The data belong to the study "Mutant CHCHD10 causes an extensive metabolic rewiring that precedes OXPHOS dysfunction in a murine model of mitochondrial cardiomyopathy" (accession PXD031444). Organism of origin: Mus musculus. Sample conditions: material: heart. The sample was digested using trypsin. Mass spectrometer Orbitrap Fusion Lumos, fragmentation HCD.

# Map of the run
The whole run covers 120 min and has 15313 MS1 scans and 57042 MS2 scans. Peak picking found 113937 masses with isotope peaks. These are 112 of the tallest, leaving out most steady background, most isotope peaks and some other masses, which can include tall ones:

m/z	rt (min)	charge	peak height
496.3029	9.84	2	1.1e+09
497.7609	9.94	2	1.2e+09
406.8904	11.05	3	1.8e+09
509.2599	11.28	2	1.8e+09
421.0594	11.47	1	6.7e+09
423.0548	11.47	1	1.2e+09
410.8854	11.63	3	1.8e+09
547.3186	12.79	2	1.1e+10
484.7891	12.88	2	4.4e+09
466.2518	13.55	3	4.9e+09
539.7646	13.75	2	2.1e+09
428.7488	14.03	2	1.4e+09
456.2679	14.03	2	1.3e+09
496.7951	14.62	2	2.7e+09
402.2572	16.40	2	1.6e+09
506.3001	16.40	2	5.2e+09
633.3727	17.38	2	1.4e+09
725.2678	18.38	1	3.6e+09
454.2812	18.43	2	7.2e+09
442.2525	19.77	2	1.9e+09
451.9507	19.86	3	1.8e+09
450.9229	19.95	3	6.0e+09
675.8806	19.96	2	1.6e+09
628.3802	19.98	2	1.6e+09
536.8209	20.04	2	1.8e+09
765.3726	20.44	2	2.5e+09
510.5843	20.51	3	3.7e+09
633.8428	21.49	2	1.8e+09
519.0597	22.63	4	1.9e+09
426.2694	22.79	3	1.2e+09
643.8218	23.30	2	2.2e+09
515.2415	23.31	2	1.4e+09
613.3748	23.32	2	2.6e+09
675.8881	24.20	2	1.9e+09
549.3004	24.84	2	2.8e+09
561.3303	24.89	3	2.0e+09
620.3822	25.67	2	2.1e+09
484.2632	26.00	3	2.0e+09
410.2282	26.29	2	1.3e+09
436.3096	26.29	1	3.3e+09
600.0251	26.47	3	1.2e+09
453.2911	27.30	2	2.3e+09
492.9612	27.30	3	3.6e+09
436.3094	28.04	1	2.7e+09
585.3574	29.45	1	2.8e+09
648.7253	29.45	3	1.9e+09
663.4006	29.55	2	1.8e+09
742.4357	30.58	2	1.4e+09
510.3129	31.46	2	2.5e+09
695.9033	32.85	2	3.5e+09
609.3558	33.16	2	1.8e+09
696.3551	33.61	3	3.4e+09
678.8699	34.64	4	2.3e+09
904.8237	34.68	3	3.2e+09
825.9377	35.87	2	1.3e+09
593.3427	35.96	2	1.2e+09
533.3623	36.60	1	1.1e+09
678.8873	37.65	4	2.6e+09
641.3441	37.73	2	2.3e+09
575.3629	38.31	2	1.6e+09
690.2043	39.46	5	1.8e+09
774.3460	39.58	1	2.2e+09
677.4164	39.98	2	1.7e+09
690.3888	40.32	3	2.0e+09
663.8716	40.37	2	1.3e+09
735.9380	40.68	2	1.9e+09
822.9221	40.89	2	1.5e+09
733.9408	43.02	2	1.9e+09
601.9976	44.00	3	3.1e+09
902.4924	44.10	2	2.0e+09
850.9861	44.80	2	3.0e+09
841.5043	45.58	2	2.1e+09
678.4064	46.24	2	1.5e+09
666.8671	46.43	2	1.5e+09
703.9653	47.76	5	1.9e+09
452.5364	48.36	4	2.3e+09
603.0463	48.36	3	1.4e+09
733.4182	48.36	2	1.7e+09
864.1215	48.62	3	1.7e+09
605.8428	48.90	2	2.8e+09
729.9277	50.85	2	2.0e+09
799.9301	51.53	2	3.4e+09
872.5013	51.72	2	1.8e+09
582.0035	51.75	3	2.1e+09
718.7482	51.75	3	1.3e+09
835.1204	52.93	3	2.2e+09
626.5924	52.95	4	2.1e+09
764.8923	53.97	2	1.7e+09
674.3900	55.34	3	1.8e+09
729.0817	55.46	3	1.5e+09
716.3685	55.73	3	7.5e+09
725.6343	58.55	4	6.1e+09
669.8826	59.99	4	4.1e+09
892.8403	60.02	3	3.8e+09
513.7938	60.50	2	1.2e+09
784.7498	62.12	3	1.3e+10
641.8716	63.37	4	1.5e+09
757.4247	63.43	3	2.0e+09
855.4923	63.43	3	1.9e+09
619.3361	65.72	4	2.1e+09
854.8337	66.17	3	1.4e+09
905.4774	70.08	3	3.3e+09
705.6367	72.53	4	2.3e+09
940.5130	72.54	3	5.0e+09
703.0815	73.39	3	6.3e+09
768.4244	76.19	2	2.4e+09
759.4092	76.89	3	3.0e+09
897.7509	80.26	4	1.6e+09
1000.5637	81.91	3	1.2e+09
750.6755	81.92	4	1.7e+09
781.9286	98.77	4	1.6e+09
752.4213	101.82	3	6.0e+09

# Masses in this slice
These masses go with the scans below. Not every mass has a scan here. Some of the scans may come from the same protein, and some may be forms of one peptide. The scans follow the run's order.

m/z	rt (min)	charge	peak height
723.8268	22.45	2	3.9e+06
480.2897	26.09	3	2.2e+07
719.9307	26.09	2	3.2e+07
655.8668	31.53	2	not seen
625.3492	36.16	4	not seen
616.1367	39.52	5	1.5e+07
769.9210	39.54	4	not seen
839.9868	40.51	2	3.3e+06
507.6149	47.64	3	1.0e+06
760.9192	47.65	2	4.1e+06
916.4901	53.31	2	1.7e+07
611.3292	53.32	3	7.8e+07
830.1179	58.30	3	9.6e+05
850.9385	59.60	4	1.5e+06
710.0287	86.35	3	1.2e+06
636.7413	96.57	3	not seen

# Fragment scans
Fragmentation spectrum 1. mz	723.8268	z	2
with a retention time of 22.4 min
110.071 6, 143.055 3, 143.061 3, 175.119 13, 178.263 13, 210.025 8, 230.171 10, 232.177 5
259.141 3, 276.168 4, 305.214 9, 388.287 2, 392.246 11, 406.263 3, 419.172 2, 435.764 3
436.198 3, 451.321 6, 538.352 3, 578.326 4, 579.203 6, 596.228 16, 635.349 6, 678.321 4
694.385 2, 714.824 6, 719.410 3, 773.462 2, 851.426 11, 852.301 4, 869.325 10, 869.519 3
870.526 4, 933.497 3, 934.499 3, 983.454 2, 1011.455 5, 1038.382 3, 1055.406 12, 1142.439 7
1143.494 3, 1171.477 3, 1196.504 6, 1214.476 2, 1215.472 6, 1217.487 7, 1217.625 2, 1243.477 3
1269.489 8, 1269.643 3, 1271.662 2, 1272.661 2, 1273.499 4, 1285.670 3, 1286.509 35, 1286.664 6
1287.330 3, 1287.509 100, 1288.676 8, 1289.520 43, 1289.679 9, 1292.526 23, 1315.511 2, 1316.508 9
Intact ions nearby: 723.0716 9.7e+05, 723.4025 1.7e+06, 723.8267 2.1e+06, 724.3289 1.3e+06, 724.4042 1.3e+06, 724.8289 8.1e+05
Ions assigned:
ion	m/z
y4	596.23
y1	175.12
y8	1055.41
b1	392.25
b5	851.43
y7	869.33
whole tag	305.21
y4-NH3	579.20
precursor-H2O 2+	714.82
b3	635.35
b6	1011.46
y7-NH3	852.30
y2	276.17
b2	578.33
y3	436.20
y2-NH3	259.14
b7	1171.48
y8-NH3	1038.38
a7	1143.49
a6	983.45
y3-NH3	419.17
Putative peptide: [+304.2071]-SWGSEC[+57.0215]C[+57.0215]TR
ID confidence: very strong, 99%
Competing matches: n/a
Protein: Small ribosomal subunit protein eS8 (Rps8, P62242)

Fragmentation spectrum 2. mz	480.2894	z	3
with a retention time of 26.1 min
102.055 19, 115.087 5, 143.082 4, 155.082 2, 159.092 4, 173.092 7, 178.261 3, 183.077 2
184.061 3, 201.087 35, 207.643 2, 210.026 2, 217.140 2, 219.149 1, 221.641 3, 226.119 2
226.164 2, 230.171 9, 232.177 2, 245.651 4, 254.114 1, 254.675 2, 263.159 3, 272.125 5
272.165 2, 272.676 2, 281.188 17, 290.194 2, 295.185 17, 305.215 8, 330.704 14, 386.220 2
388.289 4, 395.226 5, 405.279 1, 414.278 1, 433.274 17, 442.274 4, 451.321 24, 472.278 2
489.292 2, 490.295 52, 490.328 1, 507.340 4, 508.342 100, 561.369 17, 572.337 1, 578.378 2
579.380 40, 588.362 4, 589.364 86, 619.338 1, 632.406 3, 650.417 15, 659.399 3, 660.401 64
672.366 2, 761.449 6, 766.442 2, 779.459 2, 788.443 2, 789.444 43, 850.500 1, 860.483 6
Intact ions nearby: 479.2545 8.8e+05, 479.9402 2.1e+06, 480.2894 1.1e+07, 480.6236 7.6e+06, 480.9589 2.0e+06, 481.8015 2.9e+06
Ions assigned:
ion	m/z
y2	508.34
b3	589.36
b4	660.40
b2	490.30
b5	789.44
y3	579.38
int(AE)	201.09
y1	451.32
imm E	102.06
a3	561.37
b1	433.27
y4	650.42
whole tag	305.22
int(AE-CO)	173.09
y5-H2O	761.45
b6	860.48
int(AEA)	272.13
int(AA-CO)	115.09
int(AA)	143.08
y4-H2O	632.41
y3 2+	290.19
y5	779.46
y2 2+	254.68
y1 2+	226.16
int(AE-H2O)	183.08
y6	850.50
int(AEA-H2O)	254.11
a1	405.28
y2-H2O	490.33
b3-NH3	572.34
Putative peptide: [+304.2071]-QGVAEAAGK[+304.2071]
ID confidence: very strong, 99%
Competing matches: n/a
Protein: Alpha-synuclein (Snca, O55042)

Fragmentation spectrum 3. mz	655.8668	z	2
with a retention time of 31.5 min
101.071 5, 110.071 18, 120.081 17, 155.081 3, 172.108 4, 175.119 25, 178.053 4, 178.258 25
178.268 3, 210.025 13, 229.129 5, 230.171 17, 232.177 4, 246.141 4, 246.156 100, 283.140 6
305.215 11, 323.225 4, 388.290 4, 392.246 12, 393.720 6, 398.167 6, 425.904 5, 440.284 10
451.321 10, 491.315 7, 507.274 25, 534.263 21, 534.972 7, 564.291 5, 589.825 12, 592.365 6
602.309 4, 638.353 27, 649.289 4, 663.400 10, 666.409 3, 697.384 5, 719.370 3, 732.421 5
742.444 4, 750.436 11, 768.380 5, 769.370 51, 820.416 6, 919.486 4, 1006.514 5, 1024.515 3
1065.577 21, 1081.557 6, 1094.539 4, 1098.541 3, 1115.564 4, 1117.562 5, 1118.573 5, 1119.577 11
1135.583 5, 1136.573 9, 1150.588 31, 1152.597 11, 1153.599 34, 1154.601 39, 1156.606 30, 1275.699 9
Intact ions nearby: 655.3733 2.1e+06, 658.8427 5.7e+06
Ions assigned:
ion	m/z
y2	246.16
y1	175.12
b8	1065.58
b1	392.25
whole tag	305.22
b5	750.44
b4	663.40
b2	491.32
b3	592.37
y8	820.42
b5-H2O	732.42
y2-NH3	229.13
y9	919.49
y7	719.37
Putative peptide: [+304.2071]-SVTASLSDAR
ID confidence: very strong, 99%
Competing matches: n/a
Protein: Protein transport protein Sec24A (Sec24a, Q3U2P1)

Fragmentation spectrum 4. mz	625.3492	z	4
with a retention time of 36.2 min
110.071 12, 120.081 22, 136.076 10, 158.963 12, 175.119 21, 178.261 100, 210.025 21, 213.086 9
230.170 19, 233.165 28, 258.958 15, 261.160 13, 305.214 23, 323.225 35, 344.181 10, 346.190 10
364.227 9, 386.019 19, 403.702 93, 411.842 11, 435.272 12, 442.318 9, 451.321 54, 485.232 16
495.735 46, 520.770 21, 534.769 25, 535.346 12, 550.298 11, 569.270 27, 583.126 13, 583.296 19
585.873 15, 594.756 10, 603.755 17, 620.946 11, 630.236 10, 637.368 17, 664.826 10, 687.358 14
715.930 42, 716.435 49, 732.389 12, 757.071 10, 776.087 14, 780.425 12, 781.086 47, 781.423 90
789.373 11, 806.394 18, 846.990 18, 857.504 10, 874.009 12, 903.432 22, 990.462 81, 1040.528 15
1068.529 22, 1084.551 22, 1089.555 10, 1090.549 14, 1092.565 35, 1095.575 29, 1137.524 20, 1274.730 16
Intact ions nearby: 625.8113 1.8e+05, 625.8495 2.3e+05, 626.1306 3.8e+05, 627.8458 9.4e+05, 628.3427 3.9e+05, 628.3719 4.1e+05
Ions assigned:
ion	m/z
b4 2+	403.70
y1	451.32
y7 2+ M+1	716.44
y7 2+	715.93
b6 2+	534.77
whole tag	305.21
b6	1068.53
b7 2+	583.30
y9 2+	846.99
b4	806.39
b5 2+	485.23
y5 2+	585.87
a6	1040.53
y4 2+	535.35
b4-NH3	789.37
imm Y	136.08
b8 2+	664.83
b3 2+	346.19
y2 2+	442.32
Putative peptide: [+304.2071]-DRDDYVPYTGEK[+304.2071]K[+304.2071]
ID confidence: very strong, 99%
Competing matches: n/a
Protein: Tropomodulin-3 (Tmod3, Q9JHJ0)

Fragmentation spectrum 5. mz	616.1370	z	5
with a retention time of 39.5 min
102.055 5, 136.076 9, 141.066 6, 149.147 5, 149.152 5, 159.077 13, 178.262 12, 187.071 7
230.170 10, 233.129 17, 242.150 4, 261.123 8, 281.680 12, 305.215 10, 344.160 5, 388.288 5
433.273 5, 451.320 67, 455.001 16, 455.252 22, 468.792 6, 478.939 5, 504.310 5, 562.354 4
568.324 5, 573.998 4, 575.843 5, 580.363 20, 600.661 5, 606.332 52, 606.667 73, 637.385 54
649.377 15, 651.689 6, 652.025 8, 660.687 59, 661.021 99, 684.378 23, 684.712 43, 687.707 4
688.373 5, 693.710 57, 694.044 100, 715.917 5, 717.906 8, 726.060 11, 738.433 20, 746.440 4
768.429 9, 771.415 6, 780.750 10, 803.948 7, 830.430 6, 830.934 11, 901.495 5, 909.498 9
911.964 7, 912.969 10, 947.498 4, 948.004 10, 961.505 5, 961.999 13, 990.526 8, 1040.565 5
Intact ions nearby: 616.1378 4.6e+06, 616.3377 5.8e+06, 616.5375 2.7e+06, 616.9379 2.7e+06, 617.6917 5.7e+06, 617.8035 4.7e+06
Ions assigned:
ion	m/z
b12 3+ M+1	694.04
b11 3+ M+1	661.02
b10 3+ M+1	606.67
y1	451.32
b11 3+	660.69
b12 3+	693.71
y3	637.39
b10 3+	606.33
y4	738.43
y2	580.36
y2-H2O 2+	281.68
b13 3+	726.06
whole tag	305.22
imm Y	136.08
b11 2+	990.53
b1	433.27
b7 2+	715.92
imm E	102.06
b2	504.31
y5	901.50
b4	746.44
y2-H2O	562.35
Putative peptide: [+304.2071]-QALEHK[+304.2071]DRDDYVPYTGEK[+304.2071]
ID confidence: very strong, 99%
Competing matches: n/a
Protein: Tropomodulin-3 (Tmod3, Q9JHJ0)

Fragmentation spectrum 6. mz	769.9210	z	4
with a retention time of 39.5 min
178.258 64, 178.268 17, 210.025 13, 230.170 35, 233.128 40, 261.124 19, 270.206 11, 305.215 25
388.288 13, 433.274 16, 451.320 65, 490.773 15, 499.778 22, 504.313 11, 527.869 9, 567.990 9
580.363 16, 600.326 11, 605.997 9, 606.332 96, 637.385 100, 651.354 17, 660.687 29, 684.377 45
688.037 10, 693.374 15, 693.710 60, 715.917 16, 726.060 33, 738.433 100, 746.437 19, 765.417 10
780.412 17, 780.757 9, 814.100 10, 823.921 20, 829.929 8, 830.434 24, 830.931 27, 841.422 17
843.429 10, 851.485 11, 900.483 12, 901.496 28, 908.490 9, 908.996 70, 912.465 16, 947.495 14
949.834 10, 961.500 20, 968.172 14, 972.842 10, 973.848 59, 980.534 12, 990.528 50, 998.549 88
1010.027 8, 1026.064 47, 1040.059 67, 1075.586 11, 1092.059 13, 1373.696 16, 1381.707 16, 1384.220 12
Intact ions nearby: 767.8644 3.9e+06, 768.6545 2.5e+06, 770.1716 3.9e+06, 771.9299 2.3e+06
The same neutral mass as scan 5, in a different charge state and at about the same time. Shared peaks include scan 5's b11 3+, b12 3+, b13 3+, y1, y2, y3, y4 and y5.
Ions assigned:
ion	m/z
y4	738.43
y3	637.39
b10 3+	606.33
y6	998.55
b10 2+	909.00
b12 2+	1040.06
y1	451.32
b12 3+	693.71
b11 2+	990.53
int(PY-CO)	233.13
b13 3+	726.06
b11 3+	660.69
y5	901.50
whole tag	305.22
y6 2+	499.78
y11 2+	823.92
b4	746.44
int(PY)	261.12
b14 3+	780.41
b7 2+	715.92
b1	433.27
y2	580.36
y6-H2O 2+	490.77
y6-H2O	980.53
b10-NH3 2+	900.48
b2	504.31
b9 2+	851.49
b15 3+	814.10
precursor-H2O 4+	765.42
b9 3+	567.99
Putative peptide: [+304.2071]-QALEHK[+304.2071]DRDDYVPYTGEK[+304.2071]
ID confidence: very strong, 99%
Competing matches: n/a
Protein: Tropomodulin-3 (Tmod3, Q9JHJ0)

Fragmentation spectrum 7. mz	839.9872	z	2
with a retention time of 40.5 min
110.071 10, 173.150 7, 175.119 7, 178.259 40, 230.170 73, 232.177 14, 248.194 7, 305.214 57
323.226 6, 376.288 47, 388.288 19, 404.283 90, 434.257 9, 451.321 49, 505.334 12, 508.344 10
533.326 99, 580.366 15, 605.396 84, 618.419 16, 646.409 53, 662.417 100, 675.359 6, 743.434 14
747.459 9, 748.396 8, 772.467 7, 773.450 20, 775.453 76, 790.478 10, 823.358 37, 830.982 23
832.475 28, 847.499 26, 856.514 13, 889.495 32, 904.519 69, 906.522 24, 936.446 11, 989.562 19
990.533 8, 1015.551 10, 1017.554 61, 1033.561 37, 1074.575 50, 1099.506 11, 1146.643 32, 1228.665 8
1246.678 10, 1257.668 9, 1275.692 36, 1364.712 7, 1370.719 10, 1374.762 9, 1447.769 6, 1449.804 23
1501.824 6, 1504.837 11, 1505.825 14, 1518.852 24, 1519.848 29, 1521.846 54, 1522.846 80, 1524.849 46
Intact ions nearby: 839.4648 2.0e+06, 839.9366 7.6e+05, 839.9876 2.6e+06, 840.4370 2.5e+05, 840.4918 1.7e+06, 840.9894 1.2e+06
Ions assigned:
ion	m/z
y4	662.42
b2	533.33
b1	404.28
y3	605.40
b4	775.45
y7	904.52
b7	1017.55
whole tag	305.21
b3	646.41
b8	1074.58
y1	451.32
a1	376.29
y8	1033.56
y10	1275.69
b6	889.50
y9	1146.64
b5	832.48
y6	847.50
precursor-H2O 2+	830.98
y5-NH3	773.45
a7	989.56
a3	618.42
a2	505.33
y2	508.34
y5	790.48
y8-H2O	1015.55
y10-H2O	1257.67
a4	747.46
Putative peptide: [+304.2071]-VELEGGQGPGK[+304.2071]
ID confidence: very strong, 99%
Competing matches: n/a
Protein: Integrin alpha-7 (Itga7, Q61738)

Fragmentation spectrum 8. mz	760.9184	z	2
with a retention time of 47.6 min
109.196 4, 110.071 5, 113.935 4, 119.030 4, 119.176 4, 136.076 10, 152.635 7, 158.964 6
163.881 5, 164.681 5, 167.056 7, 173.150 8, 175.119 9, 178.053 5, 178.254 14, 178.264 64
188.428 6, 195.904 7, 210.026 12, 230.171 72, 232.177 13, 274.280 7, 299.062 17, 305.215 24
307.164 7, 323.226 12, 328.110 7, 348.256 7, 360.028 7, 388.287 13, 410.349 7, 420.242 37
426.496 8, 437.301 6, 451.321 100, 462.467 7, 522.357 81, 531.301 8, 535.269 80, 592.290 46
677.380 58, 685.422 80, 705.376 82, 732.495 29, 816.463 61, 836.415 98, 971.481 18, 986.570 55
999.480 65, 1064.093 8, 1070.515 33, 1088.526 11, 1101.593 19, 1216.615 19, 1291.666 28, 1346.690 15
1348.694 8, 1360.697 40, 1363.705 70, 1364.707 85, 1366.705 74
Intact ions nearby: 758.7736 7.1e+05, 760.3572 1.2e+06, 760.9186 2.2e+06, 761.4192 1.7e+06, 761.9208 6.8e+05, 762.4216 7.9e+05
Ions assigned:
ion	m/z
y1	451.32
b5	836.42
b4	705.38
y2	522.36
y3	685.42
b2	535.27
b6	999.48
y4	816.46
a4	677.38
y6	986.57
b3	592.29
b1	420.24
b7	1070.52
whole tag	305.22
y7	1101.59
a6	971.48
imm Y	136.08
Putative peptide: [+304.2071]-DDGIMYAK[+304.2071]
ID confidence: very strong, 99%
Competing matches: n/a
Protein: Neutral cholesterol ester hydrolase 1 (Nceh1, Q8BLF1)

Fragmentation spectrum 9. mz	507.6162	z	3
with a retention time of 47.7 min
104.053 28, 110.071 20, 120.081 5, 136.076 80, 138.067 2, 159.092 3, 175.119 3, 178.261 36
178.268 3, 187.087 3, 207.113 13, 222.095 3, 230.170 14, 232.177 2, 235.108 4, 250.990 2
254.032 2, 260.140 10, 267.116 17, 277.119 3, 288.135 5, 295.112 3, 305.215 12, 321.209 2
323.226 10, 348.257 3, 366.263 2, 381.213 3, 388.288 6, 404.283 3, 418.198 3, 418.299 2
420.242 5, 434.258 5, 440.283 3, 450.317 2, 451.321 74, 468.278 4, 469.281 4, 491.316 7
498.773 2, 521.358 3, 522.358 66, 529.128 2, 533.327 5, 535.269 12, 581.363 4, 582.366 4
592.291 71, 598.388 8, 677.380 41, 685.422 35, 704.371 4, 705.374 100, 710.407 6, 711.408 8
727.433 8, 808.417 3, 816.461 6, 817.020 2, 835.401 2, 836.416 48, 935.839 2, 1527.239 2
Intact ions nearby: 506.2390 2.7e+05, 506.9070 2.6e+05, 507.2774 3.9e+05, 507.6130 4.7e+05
Same neutral mass as scan 8, in a different charge state and at about the same time. The peaks in common include that scan's b2, b3, b4, b5, y1, y2, y3 and y4.
Ions assigned:
ion	m/z
b4	705.37
imm Y	136.08
y1	451.32
b3	592.29
y2	522.36
b5	836.42
a4	677.38
y3	685.42
imm M	104.05
int(MY-CO)	267.12
int(YA-CO)	207.11
whole tag	305.22
b2	535.27
y4	816.46
b1	420.24
int(YA)	235.11
a5	808.42
int(MY)	295.11
Putative peptide: [+304.2071]-DDGIMYAK[+304.2071]
ID confidence: very strong, 99%
Competing matches: n/a
Protein: Neutral cholesterol ester hydrolase 1 (Nceh1, Q8BLF1)

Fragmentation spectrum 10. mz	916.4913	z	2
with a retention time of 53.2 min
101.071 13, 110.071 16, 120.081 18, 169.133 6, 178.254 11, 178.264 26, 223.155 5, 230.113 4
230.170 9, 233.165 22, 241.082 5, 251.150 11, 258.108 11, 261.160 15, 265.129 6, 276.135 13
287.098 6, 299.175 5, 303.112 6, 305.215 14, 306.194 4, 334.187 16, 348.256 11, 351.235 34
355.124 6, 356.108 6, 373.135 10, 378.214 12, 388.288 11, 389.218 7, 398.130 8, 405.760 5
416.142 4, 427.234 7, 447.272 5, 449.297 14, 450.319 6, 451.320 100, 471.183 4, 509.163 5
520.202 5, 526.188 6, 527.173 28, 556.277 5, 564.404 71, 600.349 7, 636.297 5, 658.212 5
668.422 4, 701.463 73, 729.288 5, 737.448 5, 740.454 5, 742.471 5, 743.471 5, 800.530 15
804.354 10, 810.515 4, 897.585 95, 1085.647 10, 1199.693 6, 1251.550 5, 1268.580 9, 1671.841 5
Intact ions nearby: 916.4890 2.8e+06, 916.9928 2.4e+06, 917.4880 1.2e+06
Ions assigned:
ion	m/z
y1	451.32
y5	897.59
y3	701.46
y2	564.40
a2	233.17
imm F	120.08
imm H	110.07
int(PVH)	334.19
b2	261.16
y4	800.53
whole tag	305.22
imm Q	101.07
int(FQ)	276.14
int(QE)	258.11
int(HL)	251.15
y7	1085.65
b7	804.35
int(QED)	373.14
b11	1268.58
y8 2+	600.35
b3	389.22
int(NGM)	303.11
y8	1199.69
int(QED-H2O)	355.12
int(DNG)	287.10
int(FQED)	520.20
int(HL-CO)	223.16
b11-NH3	1251.55
int(PVHL)	447.27
int(QE-CO)	230.11
int(EDNG)	416.14
Putative peptide: LFQEDNGMPVHLK[+304.2071]
ID confidence: very strong, 99%
Competing matches: n/a
Protein: Cytochrome c oxidase subunit 7A2, mitochondrial (Cox7a2, P48771)

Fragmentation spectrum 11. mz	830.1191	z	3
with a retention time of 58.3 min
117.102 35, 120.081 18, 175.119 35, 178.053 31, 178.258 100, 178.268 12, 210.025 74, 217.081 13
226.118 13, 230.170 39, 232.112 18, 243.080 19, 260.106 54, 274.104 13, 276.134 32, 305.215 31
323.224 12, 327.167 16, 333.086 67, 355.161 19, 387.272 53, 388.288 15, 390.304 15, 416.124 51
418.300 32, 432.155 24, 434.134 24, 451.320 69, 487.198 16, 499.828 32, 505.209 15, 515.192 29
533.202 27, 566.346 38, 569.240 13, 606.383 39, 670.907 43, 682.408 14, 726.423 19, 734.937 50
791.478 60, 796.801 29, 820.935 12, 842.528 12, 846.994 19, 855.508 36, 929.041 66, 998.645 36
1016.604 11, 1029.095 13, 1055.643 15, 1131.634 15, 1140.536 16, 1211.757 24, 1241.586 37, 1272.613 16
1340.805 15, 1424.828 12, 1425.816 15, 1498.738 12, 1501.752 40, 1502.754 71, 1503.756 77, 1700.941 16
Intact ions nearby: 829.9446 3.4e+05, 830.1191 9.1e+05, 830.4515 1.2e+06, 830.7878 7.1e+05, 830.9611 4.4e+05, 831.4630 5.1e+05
Ions assigned:
ion	m/z
y1	451.32
int(C[+57.0215]GD)	333.09
y10 2+	929.04
y8 2+	791.48
b2	260.11
y7 2+	734.94
y6 2+	670.91
y5 2+	606.38
y2	566.35
y9 2+	855.51
y3	998.65
y3 2+	499.83
whole tag	305.22
b5-H2O	515.19
b5	533.20
y5	1211.76
int(C[+57.0215]GDT)	434.13
b4	432.16
y7-NH3 2+	726.42
y9-NH3 2+	846.99
imm F	120.08
a2	232.11
y6	1340.81
a5	505.21
int(GDT)	274.10
y12 2+	1029.10
Putative peptide: VC[+57.0215]GDTVFQLQENVK[+304.2071]DK[+304.2071]
ID confidence: very strong, 99%
Competing matches: n/a
Protein: Integrin alpha-7 (Itga7, Q61738)

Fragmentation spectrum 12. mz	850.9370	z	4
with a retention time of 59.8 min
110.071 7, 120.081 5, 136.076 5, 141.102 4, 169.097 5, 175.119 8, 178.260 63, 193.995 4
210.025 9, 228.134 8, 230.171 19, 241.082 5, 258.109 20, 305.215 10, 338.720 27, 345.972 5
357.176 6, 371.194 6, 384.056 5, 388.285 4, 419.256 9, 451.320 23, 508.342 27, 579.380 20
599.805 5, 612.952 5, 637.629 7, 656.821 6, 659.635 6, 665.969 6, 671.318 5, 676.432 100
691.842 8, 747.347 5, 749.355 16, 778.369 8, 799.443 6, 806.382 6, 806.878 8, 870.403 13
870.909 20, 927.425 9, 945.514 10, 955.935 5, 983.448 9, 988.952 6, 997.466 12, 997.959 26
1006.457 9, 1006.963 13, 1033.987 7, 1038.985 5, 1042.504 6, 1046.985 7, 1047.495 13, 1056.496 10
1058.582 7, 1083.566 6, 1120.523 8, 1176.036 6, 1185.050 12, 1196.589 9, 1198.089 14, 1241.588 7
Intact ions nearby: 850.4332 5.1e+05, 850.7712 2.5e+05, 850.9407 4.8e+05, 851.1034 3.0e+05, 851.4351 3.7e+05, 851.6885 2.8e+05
Ions assigned:
ion	m/z
y4	676.43
y2	508.34
y4 2+	338.72
b18-NH3 2+	997.96
y1	451.32
b15 2+ M+1	870.91
int(QE)	258.11
y3	579.38
b12 2+	749.36
b15 2+	870.40
b19-NH3 2+	1047.50
b18 2+ M+1	1006.96
b18-H2O 2+	997.47
b7	945.51
whole tag	305.22
b16 2+	927.43
b18 2+	1006.46
b2	419.26
b14 2+ M+1	806.88
b11 2+	691.84
int(VQ)	228.13
b19-H2O 2+	1046.99
imm H	110.07
b21-NH3 2+	1176.04
int(VQE)	357.18
int(QEI)	371.19
b14 2+	806.38
int(PA)	169.10
b17 2+	955.94
imm F	120.08
int(PA-CO)	141.10
Putative peptide: [+304.2071]-GGPPGQFHDNAN[+0.9840]GGQNGTVQEIMIPAGK[+304.2071]
ID confidence: moderate, 80%
Competing matches: [+304.2071]-GGPPGQFHDN[+0.9840]ANGGQNGTVQEIMIPAGK[+304.2071] (very weak, 10%); none of these (very weak, 10%)
Too few site-determining ions to place the modification firmly.
Protein: Far upstream element-binding protein 2 (Khsrp, Q3U0V1)

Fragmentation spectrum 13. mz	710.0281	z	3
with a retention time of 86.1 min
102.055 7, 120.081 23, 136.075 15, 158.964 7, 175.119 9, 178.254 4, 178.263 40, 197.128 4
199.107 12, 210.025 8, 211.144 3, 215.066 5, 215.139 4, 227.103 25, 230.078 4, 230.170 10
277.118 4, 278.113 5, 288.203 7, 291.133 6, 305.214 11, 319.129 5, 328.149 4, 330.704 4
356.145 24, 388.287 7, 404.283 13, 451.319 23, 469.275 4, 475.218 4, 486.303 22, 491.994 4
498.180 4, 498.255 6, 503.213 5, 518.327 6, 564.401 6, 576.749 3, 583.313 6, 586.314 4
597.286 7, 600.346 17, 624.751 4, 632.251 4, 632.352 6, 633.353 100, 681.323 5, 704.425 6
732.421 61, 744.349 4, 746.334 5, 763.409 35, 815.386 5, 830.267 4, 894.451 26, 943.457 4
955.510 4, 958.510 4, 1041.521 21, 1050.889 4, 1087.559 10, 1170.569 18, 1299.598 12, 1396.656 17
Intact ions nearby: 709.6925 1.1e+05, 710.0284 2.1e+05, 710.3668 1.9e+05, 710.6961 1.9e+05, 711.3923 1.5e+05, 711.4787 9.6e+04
Ions assigned:
ion	m/z
b3	633.35
b4	732.42
y6	763.41
y7	894.45
int(PE)	227.10
int(PEE)	356.15
imm F	120.08
y4	486.30
y8	1041.52
y9	1170.57
y11	1396.66
y5	600.35
imm Y	136.08
b1	404.28
int(PE-CO)	199.11
y10	1299.60
whole tag	305.21
b7	1087.56
y1	175.12
imm E	102.06
a4	704.43
b2	518.33
int(PEEF)	503.21
int(YN)	278.11
int(VP)	197.13
int(ND)	230.08
b6	958.51
int(EF)	277.12
int(LT)	215.14
y4-NH3	469.28
int(PL)	211.14
Putative peptide: [+304.2071]-VNDVPEEFMYNPLTR
ID confidence: very strong, 99%
Competing matches: n/a
Protein: Protein transport protein Sec24A (Sec24a, Q3U2P1)

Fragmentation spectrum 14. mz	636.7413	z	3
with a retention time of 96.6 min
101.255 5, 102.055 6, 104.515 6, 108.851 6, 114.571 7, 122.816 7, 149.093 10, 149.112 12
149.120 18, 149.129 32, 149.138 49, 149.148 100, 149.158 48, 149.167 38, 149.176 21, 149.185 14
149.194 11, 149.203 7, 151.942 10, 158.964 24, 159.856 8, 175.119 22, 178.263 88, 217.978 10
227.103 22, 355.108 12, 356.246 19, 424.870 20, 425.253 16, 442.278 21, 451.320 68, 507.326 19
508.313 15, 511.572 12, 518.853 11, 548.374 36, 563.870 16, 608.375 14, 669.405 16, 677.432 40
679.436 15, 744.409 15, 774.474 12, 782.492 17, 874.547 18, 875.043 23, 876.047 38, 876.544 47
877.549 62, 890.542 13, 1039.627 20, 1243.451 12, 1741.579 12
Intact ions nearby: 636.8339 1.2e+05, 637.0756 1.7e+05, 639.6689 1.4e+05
Ions assigned:
ion	m/z
b10 2+	677.43
y1	175.12
y4	442.28
y10	1039.63
b7 2+	507.33
y7	782.49
y4-NH3	425.25
b8 2+	563.87
y6	669.41
Putative peptide: [+304.2071]-RVPVLGSLLNLPGIR
ID confidence: very strong, 99%
Competing matches: n/a
Protein: Vesicle transport protein GOT1B (Golt1b, Q9CR60)

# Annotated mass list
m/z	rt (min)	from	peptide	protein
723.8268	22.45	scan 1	[+304.2071]-SWGSEC[+57.0215]C[+57.0215]TR	Rps8
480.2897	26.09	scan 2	[+304.2071]-QGVAEAAGK[+304.2071]	Snca
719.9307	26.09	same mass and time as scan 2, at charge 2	[+304.2071]-QGVAEAAGK[+304.2071]	Snca
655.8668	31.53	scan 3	[+304.2071]-SVTASLSDAR	Sec24a
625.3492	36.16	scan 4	[+304.2071]-DRDDYVPYTGEK[+304.2071]K[+304.2071]	Tmod3
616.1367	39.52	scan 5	[+304.2071]-QALEHK[+304.2071]DRDDYVPYTGEK[+304.2071]	Tmod3
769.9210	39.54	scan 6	[+304.2071]-QALEHK[+304.2071]DRDDYVPYTGEK[+304.2071]	Tmod3
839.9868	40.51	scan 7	[+304.2071]-VELEGGQGPGK[+304.2071]	Itga7
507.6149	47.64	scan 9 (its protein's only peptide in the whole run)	[+304.2071]-DDGIMYAK[+304.2071]	Nceh1 (rests on one peptide)
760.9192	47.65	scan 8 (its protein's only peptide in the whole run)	[+304.2071]-DDGIMYAK[+304.2071]	Nceh1 (rests on one peptide)
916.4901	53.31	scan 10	LFQEDNGMPVHLK[+304.2071]	Cox7a2
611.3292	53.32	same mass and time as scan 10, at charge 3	LFQEDNGMPVHLK[+304.2071]	Cox7a2
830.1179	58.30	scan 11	VC[+57.0215]GDTVFQLQENVK[+304.2071]DK[+304.2071]	Itga7
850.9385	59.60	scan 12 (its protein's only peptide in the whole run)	[+304.2071]-GGPPGQFHDNAN[+0.9840]GGQNGTVQEIMIPAGK[+304.2071] (site uncertain)	Khsrp (rests on one peptide)
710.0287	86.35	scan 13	[+304.2071]-VNDVPEEFMYNPLTR	Sec24a
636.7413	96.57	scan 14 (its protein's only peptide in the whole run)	[+304.2071]-RVPVLGSLLNLPGIR	Golt1b (rests on one peptide)

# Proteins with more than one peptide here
- Scans 3 and 13: 2 peptides of Protein transport protein Sec24A (Sec24a, Q3U2P1). These scans cover residues 455-469 and 852-861 of its 1090 residues.
- Scans 4, 5 and 6: 2 peptides of Tropomodulin-3 (Tmod3, Q9JHJ0). These scans cover residues 76-94 of its 352 residues.
- Scans 7 and 11: 2 peptides of Integrin alpha-7 (Itga7, Q61738). These scans cover residues 614-629 and 925-935 of its 1179 residues.